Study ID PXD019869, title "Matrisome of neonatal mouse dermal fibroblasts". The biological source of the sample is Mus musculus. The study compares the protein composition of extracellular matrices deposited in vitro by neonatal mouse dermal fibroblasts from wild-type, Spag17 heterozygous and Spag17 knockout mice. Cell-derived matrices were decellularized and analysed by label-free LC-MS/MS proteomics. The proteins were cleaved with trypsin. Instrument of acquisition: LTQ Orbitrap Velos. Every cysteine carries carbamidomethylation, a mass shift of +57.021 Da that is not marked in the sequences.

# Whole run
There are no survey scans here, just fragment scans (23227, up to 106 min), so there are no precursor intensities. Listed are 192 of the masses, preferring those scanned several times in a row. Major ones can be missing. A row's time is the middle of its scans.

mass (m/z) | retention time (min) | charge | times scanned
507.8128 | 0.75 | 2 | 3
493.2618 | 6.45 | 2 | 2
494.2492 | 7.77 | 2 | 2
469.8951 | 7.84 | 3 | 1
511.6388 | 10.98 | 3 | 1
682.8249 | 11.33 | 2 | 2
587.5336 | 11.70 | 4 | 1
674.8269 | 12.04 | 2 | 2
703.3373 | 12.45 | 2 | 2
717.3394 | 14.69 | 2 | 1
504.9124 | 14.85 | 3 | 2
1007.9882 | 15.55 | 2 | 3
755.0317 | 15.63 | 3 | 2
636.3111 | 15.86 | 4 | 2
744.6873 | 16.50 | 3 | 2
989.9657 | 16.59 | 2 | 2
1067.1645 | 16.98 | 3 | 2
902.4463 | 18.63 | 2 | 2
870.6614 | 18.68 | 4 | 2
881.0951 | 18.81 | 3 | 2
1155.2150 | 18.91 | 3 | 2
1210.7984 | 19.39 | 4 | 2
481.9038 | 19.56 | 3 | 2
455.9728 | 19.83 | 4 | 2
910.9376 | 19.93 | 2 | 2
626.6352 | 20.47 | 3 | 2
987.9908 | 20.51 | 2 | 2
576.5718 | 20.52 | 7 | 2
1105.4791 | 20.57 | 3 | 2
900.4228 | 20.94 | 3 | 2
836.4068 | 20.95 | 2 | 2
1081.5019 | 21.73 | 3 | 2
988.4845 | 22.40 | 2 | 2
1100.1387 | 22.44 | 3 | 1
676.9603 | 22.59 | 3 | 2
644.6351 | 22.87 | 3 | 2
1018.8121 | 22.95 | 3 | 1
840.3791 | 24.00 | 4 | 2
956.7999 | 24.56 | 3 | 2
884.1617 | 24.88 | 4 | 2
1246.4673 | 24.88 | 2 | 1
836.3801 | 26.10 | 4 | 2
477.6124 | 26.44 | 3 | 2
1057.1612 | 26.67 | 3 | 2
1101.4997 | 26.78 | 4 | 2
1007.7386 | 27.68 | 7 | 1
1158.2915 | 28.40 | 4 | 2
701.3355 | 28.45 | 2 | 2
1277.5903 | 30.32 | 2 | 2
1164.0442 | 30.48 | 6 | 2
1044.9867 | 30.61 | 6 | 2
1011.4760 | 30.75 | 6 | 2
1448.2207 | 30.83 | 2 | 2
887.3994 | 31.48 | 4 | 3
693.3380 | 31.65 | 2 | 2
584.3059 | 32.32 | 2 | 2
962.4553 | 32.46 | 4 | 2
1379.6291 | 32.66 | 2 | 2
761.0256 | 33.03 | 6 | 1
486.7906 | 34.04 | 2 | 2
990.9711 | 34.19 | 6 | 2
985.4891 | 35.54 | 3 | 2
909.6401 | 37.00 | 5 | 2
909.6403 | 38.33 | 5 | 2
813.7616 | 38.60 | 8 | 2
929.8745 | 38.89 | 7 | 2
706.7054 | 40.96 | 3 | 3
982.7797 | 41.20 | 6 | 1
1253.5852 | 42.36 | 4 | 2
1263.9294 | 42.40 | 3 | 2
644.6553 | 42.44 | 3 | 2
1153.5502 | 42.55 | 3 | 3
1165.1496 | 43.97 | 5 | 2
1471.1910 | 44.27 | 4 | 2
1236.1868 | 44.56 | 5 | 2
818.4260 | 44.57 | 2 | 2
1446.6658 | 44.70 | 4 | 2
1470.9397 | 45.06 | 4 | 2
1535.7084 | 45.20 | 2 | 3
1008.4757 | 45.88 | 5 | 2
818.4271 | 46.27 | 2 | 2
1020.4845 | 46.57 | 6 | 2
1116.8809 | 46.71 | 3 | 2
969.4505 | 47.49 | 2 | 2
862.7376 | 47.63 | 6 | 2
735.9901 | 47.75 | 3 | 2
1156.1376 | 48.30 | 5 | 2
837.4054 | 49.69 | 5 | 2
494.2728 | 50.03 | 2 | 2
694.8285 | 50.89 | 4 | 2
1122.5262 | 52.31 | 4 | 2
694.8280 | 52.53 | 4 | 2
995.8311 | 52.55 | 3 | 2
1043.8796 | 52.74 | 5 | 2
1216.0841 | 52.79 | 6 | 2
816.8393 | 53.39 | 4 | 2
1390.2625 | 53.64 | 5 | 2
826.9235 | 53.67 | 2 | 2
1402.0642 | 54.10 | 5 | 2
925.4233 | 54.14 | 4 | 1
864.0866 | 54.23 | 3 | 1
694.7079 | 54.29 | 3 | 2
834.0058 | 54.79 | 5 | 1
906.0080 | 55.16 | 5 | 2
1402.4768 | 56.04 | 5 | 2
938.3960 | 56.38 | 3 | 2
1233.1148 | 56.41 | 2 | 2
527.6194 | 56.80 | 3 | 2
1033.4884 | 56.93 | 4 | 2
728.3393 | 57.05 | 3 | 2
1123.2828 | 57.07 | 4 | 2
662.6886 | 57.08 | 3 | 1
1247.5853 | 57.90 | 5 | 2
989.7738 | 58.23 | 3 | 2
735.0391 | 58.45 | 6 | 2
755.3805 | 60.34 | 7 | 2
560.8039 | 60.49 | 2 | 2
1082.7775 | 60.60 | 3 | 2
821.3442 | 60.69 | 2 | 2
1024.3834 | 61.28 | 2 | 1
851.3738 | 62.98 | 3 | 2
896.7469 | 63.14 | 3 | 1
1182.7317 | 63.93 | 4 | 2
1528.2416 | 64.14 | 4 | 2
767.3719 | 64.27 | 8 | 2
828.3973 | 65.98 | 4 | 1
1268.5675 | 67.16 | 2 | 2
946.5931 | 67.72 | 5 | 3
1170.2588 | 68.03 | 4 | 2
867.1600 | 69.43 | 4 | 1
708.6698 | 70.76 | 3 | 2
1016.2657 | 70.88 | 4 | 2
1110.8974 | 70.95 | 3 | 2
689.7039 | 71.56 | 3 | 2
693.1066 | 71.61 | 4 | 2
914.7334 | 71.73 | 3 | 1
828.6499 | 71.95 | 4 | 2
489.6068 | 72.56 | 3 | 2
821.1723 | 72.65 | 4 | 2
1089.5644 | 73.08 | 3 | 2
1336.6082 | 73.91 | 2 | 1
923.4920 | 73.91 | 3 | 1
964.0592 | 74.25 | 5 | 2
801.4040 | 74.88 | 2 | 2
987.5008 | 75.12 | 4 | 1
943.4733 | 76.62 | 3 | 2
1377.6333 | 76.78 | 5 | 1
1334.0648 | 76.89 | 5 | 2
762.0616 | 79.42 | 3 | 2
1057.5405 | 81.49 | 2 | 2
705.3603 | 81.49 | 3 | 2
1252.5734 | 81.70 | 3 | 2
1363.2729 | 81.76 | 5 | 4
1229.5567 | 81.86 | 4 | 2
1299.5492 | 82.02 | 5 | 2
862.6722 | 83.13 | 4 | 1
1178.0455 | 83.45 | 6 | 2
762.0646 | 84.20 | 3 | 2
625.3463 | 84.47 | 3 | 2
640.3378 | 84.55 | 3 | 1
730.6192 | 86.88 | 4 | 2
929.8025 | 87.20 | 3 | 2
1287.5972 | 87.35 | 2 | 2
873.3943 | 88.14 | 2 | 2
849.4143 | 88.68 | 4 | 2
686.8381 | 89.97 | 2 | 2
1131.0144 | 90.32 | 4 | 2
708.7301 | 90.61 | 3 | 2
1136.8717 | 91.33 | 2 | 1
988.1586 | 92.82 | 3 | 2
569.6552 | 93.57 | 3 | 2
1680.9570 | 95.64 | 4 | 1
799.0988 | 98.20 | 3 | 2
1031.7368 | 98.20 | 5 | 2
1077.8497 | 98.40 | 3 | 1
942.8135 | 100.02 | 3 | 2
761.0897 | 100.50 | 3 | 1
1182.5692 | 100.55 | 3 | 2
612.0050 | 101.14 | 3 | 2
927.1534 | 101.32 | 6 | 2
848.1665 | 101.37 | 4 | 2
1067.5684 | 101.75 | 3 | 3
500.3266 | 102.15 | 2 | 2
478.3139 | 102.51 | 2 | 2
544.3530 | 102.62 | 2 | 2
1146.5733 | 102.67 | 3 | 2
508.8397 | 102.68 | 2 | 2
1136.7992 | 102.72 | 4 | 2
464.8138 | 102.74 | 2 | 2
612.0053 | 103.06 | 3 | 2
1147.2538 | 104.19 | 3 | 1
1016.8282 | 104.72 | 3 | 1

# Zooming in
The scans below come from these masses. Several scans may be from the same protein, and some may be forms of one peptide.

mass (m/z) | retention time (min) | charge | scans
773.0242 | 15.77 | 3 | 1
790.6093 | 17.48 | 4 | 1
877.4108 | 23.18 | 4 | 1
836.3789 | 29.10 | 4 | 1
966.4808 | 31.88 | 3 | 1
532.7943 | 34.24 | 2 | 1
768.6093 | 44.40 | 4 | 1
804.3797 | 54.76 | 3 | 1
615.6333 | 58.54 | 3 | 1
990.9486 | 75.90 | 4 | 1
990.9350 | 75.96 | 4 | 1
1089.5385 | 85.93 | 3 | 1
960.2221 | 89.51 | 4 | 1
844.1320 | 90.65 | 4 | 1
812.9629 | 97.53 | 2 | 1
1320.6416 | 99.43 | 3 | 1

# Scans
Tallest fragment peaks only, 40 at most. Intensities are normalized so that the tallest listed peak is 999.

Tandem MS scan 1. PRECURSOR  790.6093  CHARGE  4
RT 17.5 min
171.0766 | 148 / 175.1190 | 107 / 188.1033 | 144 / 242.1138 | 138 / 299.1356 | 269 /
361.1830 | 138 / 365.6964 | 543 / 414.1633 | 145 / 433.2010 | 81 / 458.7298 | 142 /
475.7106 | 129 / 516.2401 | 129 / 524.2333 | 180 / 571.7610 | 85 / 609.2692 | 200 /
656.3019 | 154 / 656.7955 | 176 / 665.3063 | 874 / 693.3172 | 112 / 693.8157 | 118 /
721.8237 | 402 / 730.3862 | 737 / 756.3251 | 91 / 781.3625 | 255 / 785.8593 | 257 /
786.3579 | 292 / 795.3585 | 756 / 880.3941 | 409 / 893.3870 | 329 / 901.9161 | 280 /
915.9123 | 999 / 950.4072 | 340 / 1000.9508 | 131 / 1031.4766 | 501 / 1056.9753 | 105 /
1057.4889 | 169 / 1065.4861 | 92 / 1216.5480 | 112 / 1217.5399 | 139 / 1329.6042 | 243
Assignment: none found

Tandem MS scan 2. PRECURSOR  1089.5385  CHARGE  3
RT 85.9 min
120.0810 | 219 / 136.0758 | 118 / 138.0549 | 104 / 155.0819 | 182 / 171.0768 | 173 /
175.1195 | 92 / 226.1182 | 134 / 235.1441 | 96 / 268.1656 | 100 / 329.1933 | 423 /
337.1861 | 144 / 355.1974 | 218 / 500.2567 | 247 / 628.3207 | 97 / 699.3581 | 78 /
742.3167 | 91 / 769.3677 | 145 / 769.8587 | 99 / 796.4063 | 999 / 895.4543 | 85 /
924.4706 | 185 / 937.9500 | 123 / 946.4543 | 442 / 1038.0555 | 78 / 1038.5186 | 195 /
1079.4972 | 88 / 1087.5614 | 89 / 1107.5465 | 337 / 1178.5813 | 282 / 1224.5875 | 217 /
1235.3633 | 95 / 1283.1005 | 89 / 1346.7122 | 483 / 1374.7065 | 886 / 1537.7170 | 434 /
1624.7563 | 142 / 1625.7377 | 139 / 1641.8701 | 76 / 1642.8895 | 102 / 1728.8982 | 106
Assignment: VYSLFREPDAPVPGLSPSEWNQPAQGNPGR selected as M+1 (90%)
Matched peaks: Imm-F (120.0810) | Imm-Y (136.0758) | internal-PG (155.0819) | y1 (175.1195) | internal-QP (226.1182) | a2 (235.1441) | internal-APV (268.1656) | y3 (329.1933) | internal-PGLS (355.1974) | y5 (500.2567) | y6 (628.3207) | y7 (699.3581) | internal-PSEWNQ (742.3167) | y14^2+ (769.3677) | y8 (796.4063) | b7 (895.4543) | y9 (924.4706) | y18-NH3^2+ (937.9500) | y18^2+ (946.4543) | y10 (1038.5186) | b9 (1107.5465) | b10 (1178.5813) | y11 (1224.5875) | a12 (1346.7122) | b12 (1374.7065) | y14 (1537.7170) | y15 (1624.7563) | b15 (1641.8701) | b16 (1728.8982)

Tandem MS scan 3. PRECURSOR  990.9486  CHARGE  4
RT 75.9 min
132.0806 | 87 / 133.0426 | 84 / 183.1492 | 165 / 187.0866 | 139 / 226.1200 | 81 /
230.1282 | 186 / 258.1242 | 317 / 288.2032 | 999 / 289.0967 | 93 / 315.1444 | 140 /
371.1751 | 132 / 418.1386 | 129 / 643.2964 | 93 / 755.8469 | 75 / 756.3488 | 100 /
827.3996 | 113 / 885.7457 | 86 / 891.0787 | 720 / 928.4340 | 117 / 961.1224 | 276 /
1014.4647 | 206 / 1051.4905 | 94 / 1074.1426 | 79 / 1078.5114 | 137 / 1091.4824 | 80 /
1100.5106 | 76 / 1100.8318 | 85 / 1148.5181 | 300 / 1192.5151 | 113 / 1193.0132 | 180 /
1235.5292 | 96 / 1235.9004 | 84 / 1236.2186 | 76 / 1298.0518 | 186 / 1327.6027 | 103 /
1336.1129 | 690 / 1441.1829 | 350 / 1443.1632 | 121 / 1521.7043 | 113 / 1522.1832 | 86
Assignment: AWGSTCEQCPLPGTEAFREICPAGHGYTYSSSDIR (90%)
Matched peaks: Imm-C(cam) (133.0426) | internal-PAG (226.1200) | a2 (230.1282) | b2 (258.1242) | y2 (288.2032) | internal-QC (289.0967) | b3 (315.1444) | internal-CPL (371.1751) | internal-CEQ (418.1386) | y11^2+ (643.2964) | y14^2+ (755.8469) | y14^2+ isotope (756.3488) | y24^3+ (891.0787) | y8 (928.4340) | y26^3+ (961.1224) | y27^3+ (1014.4647) | y10 (1148.5181) | y24-NH3^2+ (1327.6027) | y24^2+ (1336.1129) | y26^2+ (1441.1829)

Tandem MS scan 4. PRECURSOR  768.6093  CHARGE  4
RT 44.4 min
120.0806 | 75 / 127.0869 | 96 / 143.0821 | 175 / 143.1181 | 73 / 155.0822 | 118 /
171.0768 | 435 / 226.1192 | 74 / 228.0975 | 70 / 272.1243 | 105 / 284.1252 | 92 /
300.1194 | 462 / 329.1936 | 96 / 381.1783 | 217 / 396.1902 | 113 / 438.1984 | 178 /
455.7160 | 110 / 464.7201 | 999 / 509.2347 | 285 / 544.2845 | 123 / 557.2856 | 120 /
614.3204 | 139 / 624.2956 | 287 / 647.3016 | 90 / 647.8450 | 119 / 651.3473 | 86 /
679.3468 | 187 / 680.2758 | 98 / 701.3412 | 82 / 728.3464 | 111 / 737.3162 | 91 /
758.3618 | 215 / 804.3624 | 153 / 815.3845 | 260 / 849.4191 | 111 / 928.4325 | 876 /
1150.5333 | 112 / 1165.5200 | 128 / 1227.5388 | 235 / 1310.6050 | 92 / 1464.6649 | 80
Assignment: GP(ox)P(ox)GPAGAPGPQGFQGNP(ox)GEP(ox)GEPGVSGPMGPR (15%); alternatively GP(ox)P(ox)GPAGAPGPQGFQGNP(ox)GEPGEP(ox)GVSGPMGPR (15%); alternatively GP(ox)P(ox)GPAGAP(ox)GPQGFQGNP(ox)GEPGEPGVSGPMGPR (10%)
Matched peaks, taking the likeliest candidate: Imm-F (120.0806) | a2 (143.0821) | b2 (171.0768) | internal-GPA (226.1192) | b3 (284.1252) | internal-P(ox)GE (300.1194) | y3 (329.1936) | internal-P(ox)P(ox)GP (381.1783) | internal-P(ox)GPAG (396.1902) | b5 (438.1984) | b6 (509.2347) | y5 (557.2856) | y7 (701.3412)

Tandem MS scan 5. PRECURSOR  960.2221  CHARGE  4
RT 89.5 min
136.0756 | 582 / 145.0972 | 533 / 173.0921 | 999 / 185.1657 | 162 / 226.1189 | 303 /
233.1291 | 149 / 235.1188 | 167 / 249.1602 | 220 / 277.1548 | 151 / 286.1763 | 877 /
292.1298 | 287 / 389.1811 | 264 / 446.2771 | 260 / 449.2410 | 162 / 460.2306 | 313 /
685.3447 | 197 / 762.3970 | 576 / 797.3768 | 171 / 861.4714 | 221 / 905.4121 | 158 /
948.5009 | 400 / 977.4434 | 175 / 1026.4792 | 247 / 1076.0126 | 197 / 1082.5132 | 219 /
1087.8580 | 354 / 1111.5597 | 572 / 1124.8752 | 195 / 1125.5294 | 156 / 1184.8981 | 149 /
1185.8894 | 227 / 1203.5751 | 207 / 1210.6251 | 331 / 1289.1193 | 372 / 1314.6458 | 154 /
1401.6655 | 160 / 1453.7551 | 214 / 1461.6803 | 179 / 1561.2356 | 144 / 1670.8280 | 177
Assignment: TAIYQPQTHPQPAPYGHCVTHSGVVYSVGMQWLK (40%)
Matched peaks: Imm-Y (136.0756) | a2 (145.0972) | b2 (173.0921) | internal-QP (226.1189) | internal-HP (235.1188) | internal-IY-CO (249.1602) | internal-IY (277.1548) | b3 (286.1763) | internal-YQ (292.1298) | internal-YQP (389.1811) | y3 (446.2771) | b4 (449.2410) | internal-HPQP (460.2306) | y6 (762.3970) | y7 (861.4714) | y8 (948.5009) | y29^3+ (1087.8580) | y9 (1111.5597) | y31^3+ (1184.8981) | y10 (1210.6251) | b24^2+ (1314.6458) | y13 (1453.7551)

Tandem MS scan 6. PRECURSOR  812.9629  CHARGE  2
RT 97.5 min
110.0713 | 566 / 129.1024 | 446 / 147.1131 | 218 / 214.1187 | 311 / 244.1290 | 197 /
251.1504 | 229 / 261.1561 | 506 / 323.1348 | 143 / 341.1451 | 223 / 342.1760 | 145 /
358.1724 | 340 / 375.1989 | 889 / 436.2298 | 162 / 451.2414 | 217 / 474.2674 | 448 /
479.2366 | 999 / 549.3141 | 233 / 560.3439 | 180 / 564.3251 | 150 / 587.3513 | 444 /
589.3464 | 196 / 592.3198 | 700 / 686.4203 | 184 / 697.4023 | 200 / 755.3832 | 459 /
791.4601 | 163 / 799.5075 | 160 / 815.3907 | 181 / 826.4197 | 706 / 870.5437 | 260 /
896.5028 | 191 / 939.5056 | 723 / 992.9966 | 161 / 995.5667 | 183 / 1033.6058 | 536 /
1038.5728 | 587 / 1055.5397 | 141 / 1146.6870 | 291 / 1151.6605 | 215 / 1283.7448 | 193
Assignment: IGHGNLPHLQQRVR (90%)
Matched peaks: Imm-H (110.0713) | a5 (451.2414) | b5 (479.2366) | a6 (564.3251) | b6 (592.3198) | b8 (826.4197) | b9 (939.5056) | y8 (1033.6058) | y9 (1146.6870)

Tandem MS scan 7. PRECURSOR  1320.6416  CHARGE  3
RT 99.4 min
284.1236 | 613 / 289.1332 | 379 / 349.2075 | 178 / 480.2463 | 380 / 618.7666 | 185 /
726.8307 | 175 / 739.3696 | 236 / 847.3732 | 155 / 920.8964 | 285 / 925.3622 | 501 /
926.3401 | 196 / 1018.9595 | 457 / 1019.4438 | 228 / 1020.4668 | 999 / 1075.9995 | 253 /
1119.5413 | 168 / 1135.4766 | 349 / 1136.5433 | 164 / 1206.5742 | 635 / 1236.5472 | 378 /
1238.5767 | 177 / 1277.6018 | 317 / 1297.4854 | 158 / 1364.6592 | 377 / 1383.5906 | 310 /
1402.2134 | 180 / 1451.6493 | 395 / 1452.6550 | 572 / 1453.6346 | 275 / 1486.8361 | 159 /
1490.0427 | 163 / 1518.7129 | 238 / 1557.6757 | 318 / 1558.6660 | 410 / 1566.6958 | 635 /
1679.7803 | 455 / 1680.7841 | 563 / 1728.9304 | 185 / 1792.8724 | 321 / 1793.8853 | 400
Assignment: KCPDYTCPITFSSPADITILLDSSASVGSHNFETTK (90%)
Matched peaks: internal-PAD (284.1236) | b2 (289.1332) | y3 (349.2075) | b10^2+ (618.7666) | b12-H2O^2+ (726.8307) | y6 (739.3696) | b16^2+ (920.8964) | b7 (925.3622) | b18-H2O^2+ (1018.9595) | b18-NH3^2+ (1019.4438) | y9 (1020.4668) | b19-NH3^2+ (1075.9995) | y10 (1119.5413) | b9 (1135.4766) | y11 (1206.5742) | b10 (1236.5472) | y12 (1277.6018) | y13 (1364.6592) | b11 (1383.5906) | y14 (1451.6493) | b12-H2O (1452.6550) | b12-NH3 (1453.6346) | b13 (1557.6757) | b13 isotope (1558.6660) | y15 (1566.6958) | y16 (1679.7803) | y16 isotope (1680.7841) | y17 (1792.8724) | y17 isotope (1793.8853)

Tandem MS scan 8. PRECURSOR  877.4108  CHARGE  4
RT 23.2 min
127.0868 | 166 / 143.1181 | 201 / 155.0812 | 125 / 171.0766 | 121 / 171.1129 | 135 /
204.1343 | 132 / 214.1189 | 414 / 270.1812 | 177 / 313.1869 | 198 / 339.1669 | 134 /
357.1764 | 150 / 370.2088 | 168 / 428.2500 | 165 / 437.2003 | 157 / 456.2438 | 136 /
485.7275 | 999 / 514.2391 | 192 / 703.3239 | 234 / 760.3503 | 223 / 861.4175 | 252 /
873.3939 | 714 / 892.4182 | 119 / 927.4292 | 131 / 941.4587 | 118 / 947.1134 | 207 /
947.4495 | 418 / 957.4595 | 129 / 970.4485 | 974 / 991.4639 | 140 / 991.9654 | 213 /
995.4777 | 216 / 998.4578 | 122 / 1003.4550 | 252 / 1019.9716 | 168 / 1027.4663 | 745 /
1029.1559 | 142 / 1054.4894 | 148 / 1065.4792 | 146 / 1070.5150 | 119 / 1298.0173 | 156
Assignment: GQAGEPGIAGFKGDQGPKGETGPAGP(ox)QGAP(ox)GP(ox)AGEEGK (15%); alternatively GQAGEPGIAGFKGDQGPKGETGP(ox)AGPQGAP(ox)GP(ox)AGEEGK (15%); alternatively GQAGEP(ox)GIAGFKGDQGPKGETGPAGPQGAP(ox)GP(ox)AGEEGK (5%)
Matched peaks, taking the likeliest candidate: y2 (204.1343) | internal-PAGP(ox) (339.1669) | y9^2+ (437.2003) | y7 (703.3239) | y8 (760.3503) | y9 (873.3939) | b20^2+ (941.4587) | y21^2+ (970.4485)

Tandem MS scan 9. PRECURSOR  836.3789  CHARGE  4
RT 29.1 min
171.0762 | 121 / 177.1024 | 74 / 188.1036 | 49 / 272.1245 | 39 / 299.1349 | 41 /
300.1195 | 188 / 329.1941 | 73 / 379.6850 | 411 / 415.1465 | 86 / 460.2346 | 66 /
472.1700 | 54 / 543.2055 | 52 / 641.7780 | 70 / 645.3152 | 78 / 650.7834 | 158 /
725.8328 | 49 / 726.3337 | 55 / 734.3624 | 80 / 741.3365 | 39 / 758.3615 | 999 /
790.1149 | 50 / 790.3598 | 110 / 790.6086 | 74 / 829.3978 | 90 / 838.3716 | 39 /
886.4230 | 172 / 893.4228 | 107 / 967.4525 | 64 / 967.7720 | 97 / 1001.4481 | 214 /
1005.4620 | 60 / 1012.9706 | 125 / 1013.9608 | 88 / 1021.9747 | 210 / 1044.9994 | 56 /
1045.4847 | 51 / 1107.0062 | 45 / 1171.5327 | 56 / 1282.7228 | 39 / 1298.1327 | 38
Assignment: GYPGLDGAKGEAGAPGVKGESGSP(ox)GENGSP(ox)GP(ox)MGPR (30%)
Matched peaks: internal-P(ox)GE (300.1195) | y3 (329.1941) | y4 (460.2346) | y13-H2O^2+ (641.7780) | y13^2+ (650.7834) | y7-NH3 (726.3337) | y10 (1001.4481) | b33^3+ (1005.4620) | b23-H2O^2+ (1012.9706) | b23^2+ (1021.9747) | b11 (1045.4847) | b25^2+ (1107.0062) | b26^2+ (1171.5327)

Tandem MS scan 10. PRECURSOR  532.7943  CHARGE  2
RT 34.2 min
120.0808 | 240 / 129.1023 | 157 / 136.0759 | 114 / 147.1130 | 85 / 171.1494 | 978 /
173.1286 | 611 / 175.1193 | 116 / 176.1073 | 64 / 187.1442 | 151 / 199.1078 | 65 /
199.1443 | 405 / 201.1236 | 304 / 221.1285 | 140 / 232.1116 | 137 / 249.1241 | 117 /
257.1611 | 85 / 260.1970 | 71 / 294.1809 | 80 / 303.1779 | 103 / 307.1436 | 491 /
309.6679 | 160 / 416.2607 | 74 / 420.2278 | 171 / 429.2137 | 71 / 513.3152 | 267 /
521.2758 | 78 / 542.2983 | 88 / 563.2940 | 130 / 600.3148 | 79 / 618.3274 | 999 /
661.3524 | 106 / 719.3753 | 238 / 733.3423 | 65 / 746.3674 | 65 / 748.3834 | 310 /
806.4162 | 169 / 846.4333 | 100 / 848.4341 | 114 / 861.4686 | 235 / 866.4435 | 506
Assignment: VVFTPTICK (99%)
Matched peaks: Imm-F (120.0808) | y1-H2O (129.1023) | y1 (147.1130) | a2 (171.1494) | internal-TP (199.1078) | b2 (199.1443) | internal-FT-CO (221.1285) | internal-FT (249.1241) | y2 (307.1436) | y5^2+ (309.6679) | y3 (420.2278) | y4 (521.2758) | y5-H2O (600.3148) | y5 (618.3274) | y6 (719.3753) | y7-H2O (848.4341) | y7 (866.4435)

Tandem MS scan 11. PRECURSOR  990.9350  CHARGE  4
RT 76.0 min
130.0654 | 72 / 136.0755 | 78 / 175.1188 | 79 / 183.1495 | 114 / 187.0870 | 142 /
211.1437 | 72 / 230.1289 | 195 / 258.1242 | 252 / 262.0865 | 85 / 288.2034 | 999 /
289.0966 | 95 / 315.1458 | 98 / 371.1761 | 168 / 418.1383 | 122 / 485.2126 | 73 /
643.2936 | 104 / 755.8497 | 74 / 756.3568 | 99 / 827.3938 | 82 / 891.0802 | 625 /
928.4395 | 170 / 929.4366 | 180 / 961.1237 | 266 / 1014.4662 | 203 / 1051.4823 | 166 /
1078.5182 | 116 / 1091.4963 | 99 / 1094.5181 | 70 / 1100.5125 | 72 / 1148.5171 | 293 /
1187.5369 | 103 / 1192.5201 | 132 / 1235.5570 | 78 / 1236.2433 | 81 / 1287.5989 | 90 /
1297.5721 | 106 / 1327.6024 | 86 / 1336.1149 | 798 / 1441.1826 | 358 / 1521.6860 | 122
Same precursor as scan 3 and at about the same time. Recurring here: scan 3's y10, y11^2+, y14^2+, y24^2+, y24^3+, y26^2+, y26^3+ and y27^3+.
Assignment: AWGSTCEQCPLPGTEAFREICPAGHGYTYSSSDIR (90%)
Matched peaks: Imm-Y (136.0755) | y1 (175.1188) | internal-PL-CO (183.1495) | internal-PL (211.1437) | a2 (230.1289) | b2 (258.1242) | internal-TC (262.0865) | y2 (288.2034) | internal-QC (289.0966) | b3 (315.1458) | internal-CPL (371.1761) | internal-CEQ (418.1383) | b5-H2O (485.2126) | y11^2+ (643.2936) | y14^2+ (755.8497) | y14^2+ isotope (756.3568) | y7 (827.3938) | y24^3+ (891.0802) | y8 (928.4395) | y8 isotope (929.4366) | y26^3+ (961.1237) | y27^3+ (1014.4662) | y9 (1091.4963) | y10 (1148.5171) | y23^2+ (1287.5989) | y24-NH3^2+ (1327.6024) | y24^2+ (1336.1149) | y26^2+ (1441.1826)

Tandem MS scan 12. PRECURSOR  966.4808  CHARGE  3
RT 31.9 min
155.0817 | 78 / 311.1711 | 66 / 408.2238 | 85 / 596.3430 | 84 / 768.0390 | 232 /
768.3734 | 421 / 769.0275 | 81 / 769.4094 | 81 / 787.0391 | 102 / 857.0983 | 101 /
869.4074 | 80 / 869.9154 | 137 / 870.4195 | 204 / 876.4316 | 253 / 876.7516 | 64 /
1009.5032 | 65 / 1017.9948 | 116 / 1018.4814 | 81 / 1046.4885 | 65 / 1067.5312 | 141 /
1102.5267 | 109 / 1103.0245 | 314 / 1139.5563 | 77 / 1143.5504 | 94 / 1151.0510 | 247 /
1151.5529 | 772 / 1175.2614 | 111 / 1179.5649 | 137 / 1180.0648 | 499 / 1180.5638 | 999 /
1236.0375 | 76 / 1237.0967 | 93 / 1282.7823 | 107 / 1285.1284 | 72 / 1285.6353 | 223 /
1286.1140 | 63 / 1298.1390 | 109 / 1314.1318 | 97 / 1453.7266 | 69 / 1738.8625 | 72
Assignment: GLTGPIGPPGPAGAN(deam)GEKGEVGPPGPSGSTGAR (45%)
Matched peaks: b4-H2O (311.1711) | b5-H2O (408.2238) | b7 (596.3430) | y10-NH3 (869.4074) | y25^2+ (1103.0245) | y26^2+ (1151.5529) | y27^2+ (1180.0648) | y27^2+ isotope (1180.5638) | y29^2+ (1285.1284) | b30^2+ (1298.1390) | y16 (1453.7266)

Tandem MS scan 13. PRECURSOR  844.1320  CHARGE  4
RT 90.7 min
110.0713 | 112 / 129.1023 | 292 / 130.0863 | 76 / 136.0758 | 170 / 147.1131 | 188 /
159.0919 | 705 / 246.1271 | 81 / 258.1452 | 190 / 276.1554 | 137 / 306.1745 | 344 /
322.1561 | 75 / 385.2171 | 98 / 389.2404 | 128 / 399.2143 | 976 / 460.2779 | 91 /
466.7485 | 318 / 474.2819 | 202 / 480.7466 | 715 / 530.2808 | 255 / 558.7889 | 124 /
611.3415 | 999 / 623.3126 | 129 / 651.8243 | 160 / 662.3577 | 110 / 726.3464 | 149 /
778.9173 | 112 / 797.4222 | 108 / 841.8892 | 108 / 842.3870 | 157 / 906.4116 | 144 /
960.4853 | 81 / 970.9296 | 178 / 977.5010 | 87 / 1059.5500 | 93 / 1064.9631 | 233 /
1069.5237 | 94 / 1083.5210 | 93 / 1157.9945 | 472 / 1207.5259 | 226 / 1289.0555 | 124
Assignment: RAFVHWYVGEGMEEGEFSEAREDMAALEK (99%)
Matched peaks: Imm-H (110.0713) | y1-H2O (129.1023) | y1-NH3 (130.0863) | Imm-Y (136.0758) | y1 (147.1131) | Imm-W (159.0919) | y2-H2O (258.1452) | y2 (276.1554) | b5^2+ (306.1745) | y3 (389.2404) | b6^2+ (399.2143) | y4 (460.2779) | b4 (474.2819) | b7^2+ (480.7466) | b8^2+ (530.2808) | b9^2+ (558.7889) | b5 (611.3415) | b10^2+ (623.3126) | b11^2+ (651.8243) | y6 (662.3577) | b6 (797.4222) | y15^2+ (841.8892) | y15^2+ isotope (842.3870) | b7 (960.4853) | y17^2+ (970.9296) | b8 (1059.5500) | y19^2+ (1064.9631) | y21^2+ (1157.9945) | y22^2+ (1207.5259) | y23^2+ (1289.0555)

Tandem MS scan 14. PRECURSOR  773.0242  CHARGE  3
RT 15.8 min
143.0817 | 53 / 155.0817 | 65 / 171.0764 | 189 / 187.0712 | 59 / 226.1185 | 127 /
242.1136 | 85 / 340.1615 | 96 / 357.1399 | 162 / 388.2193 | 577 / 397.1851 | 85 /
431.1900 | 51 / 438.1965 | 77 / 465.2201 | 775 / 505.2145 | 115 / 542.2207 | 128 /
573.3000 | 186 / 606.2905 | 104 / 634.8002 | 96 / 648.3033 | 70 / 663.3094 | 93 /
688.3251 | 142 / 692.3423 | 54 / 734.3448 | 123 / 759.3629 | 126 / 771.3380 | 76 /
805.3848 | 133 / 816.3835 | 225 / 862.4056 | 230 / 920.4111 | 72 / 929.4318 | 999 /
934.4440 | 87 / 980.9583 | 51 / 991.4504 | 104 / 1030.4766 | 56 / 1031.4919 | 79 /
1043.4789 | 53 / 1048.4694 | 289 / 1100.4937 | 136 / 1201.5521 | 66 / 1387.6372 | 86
Assignment: unassigned

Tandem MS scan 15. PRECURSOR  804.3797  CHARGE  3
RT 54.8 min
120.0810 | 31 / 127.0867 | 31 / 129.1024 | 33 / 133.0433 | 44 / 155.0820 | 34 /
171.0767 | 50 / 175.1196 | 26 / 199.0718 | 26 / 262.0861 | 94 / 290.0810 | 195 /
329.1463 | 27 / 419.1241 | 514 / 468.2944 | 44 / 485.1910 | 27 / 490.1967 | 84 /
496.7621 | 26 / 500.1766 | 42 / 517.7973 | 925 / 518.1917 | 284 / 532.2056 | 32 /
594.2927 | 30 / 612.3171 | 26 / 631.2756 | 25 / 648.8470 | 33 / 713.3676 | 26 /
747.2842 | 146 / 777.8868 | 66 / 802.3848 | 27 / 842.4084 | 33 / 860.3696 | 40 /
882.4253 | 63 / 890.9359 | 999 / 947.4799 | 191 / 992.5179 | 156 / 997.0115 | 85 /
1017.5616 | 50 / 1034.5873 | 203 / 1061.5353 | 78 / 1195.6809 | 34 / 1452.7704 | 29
Assignment: CEEVIPEEEFDPQNARPVPR (99%)
Matched peaks: Imm-F (120.0810) | a1 (133.0433) | y1 (175.1196) | a2 (262.0861) | b2 (290.0810) | b3 (419.1241) | y4 (468.2944) | internal-PEEE (485.1910) | a4 (490.1967) | b4-H2O (500.1766) | y9^2+ (517.7973) | b4 (518.1917) | b5 (631.2756) | y11^2+ (648.8470) | y12^2+ (713.3676) | internal-PEEEFD (747.2842) | y13^2+ (777.8868) | y14^2+ (842.4084) | y15-NH3^2+ (882.4253) | y15^2+ (890.9359) | y16^2+ (947.4799) | y17^2+ (997.0115) | y9-NH3 (1017.5616) | y9 (1034.5873) | y18^2+ (1061.5353)

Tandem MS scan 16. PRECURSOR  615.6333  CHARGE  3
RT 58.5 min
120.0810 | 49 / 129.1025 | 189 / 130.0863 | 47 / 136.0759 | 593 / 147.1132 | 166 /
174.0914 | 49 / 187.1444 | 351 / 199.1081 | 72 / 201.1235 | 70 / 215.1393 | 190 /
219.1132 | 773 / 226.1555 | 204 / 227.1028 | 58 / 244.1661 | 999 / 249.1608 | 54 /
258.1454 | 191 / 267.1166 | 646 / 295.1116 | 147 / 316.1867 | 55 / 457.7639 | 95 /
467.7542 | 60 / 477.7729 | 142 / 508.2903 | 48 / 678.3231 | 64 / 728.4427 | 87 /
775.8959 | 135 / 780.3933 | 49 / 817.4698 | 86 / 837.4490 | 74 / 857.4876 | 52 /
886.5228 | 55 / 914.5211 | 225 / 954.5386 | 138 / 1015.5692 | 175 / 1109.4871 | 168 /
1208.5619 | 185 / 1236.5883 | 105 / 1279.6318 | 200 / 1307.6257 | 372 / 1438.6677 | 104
Assignment: YMACCLLYRGDVVPK (60%)
Matched peaks: y1-H2O (129.1025) | y1-NH3 (130.0863) | Imm-Y (136.0759) | y1 (147.1132) | y2-H2O (226.1555) | y2 (244.1661) | a2 (267.1166) | b2 (295.1116) | y13^2+ (775.8959)

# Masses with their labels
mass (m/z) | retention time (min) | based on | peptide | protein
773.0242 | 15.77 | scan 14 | unassigned | -
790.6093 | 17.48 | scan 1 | unassigned | -
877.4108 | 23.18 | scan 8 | GQAGEPGIAGFKGDQGPKGETGPAGP(ox)QGAP(ox)GP(ox)AGEEGK (only a guess) | Col2a1, if the peptide is right
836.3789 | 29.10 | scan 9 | GYPGLDGAKGEAGAPGVKGESGSP(ox)GENGSP(ox)GP(ox)MGPR (only a guess) | Col2a1, if the peptide is right
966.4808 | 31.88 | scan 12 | GLTGPIGPPGPAGAN(deam)GEKGEVGPPGPSGSTGAR (only a guess) | Col2a1, if the peptide is right
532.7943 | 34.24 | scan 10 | VVFTPTICK | Ltbp2
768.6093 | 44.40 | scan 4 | GP(ox)P(ox)GPAGAPGPQGFQGNP(ox)GEP(ox)GEPGVSGPMGPR (only a guess) | Col2a1, if the peptide is right
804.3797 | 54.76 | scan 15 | CEEVIPEEEFDPQNARPVPR | Ltbp2
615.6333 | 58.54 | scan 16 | YMACCLLYRGDVVPK (uncertain) | Tuba1a (or a close relative), if the peptide is right
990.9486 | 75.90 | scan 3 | AWGSTCEQCPLPGTEAFREICPAGHGYTYSSSDIR | Ltbp2
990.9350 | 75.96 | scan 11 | AWGSTCEQCPLPGTEAFREICPAGHGYTYSSSDIR | Ltbp2
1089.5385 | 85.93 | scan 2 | VYSLFREPDAPVPGLSPSEWNQPAQGNPGR selected as M+1 | a variant or close relative of Ltbp2
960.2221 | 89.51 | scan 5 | TAIYQPQTHPQPAPYGHCVTHSGVVYSVGMQWLK (only a guess) | -
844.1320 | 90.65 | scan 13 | RAFVHWYVGEGMEEGEFSEAREDMAALEK | Tuba1a (or a close relative)
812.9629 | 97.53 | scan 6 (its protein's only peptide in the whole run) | IGHGNLPHLQQRVR | Vsig8 (rests on one peptide)
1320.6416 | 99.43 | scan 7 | KCPDYTCPITFSSPADITILLDSSASVGSHNFETTK | Col6a1

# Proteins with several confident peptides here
- Scans 2, 3, 10, 11 and 15: 4 peptides of Latent-transforming growth factor beta-binding protein 2 (Ltbp2, O08999) or of its close relatives.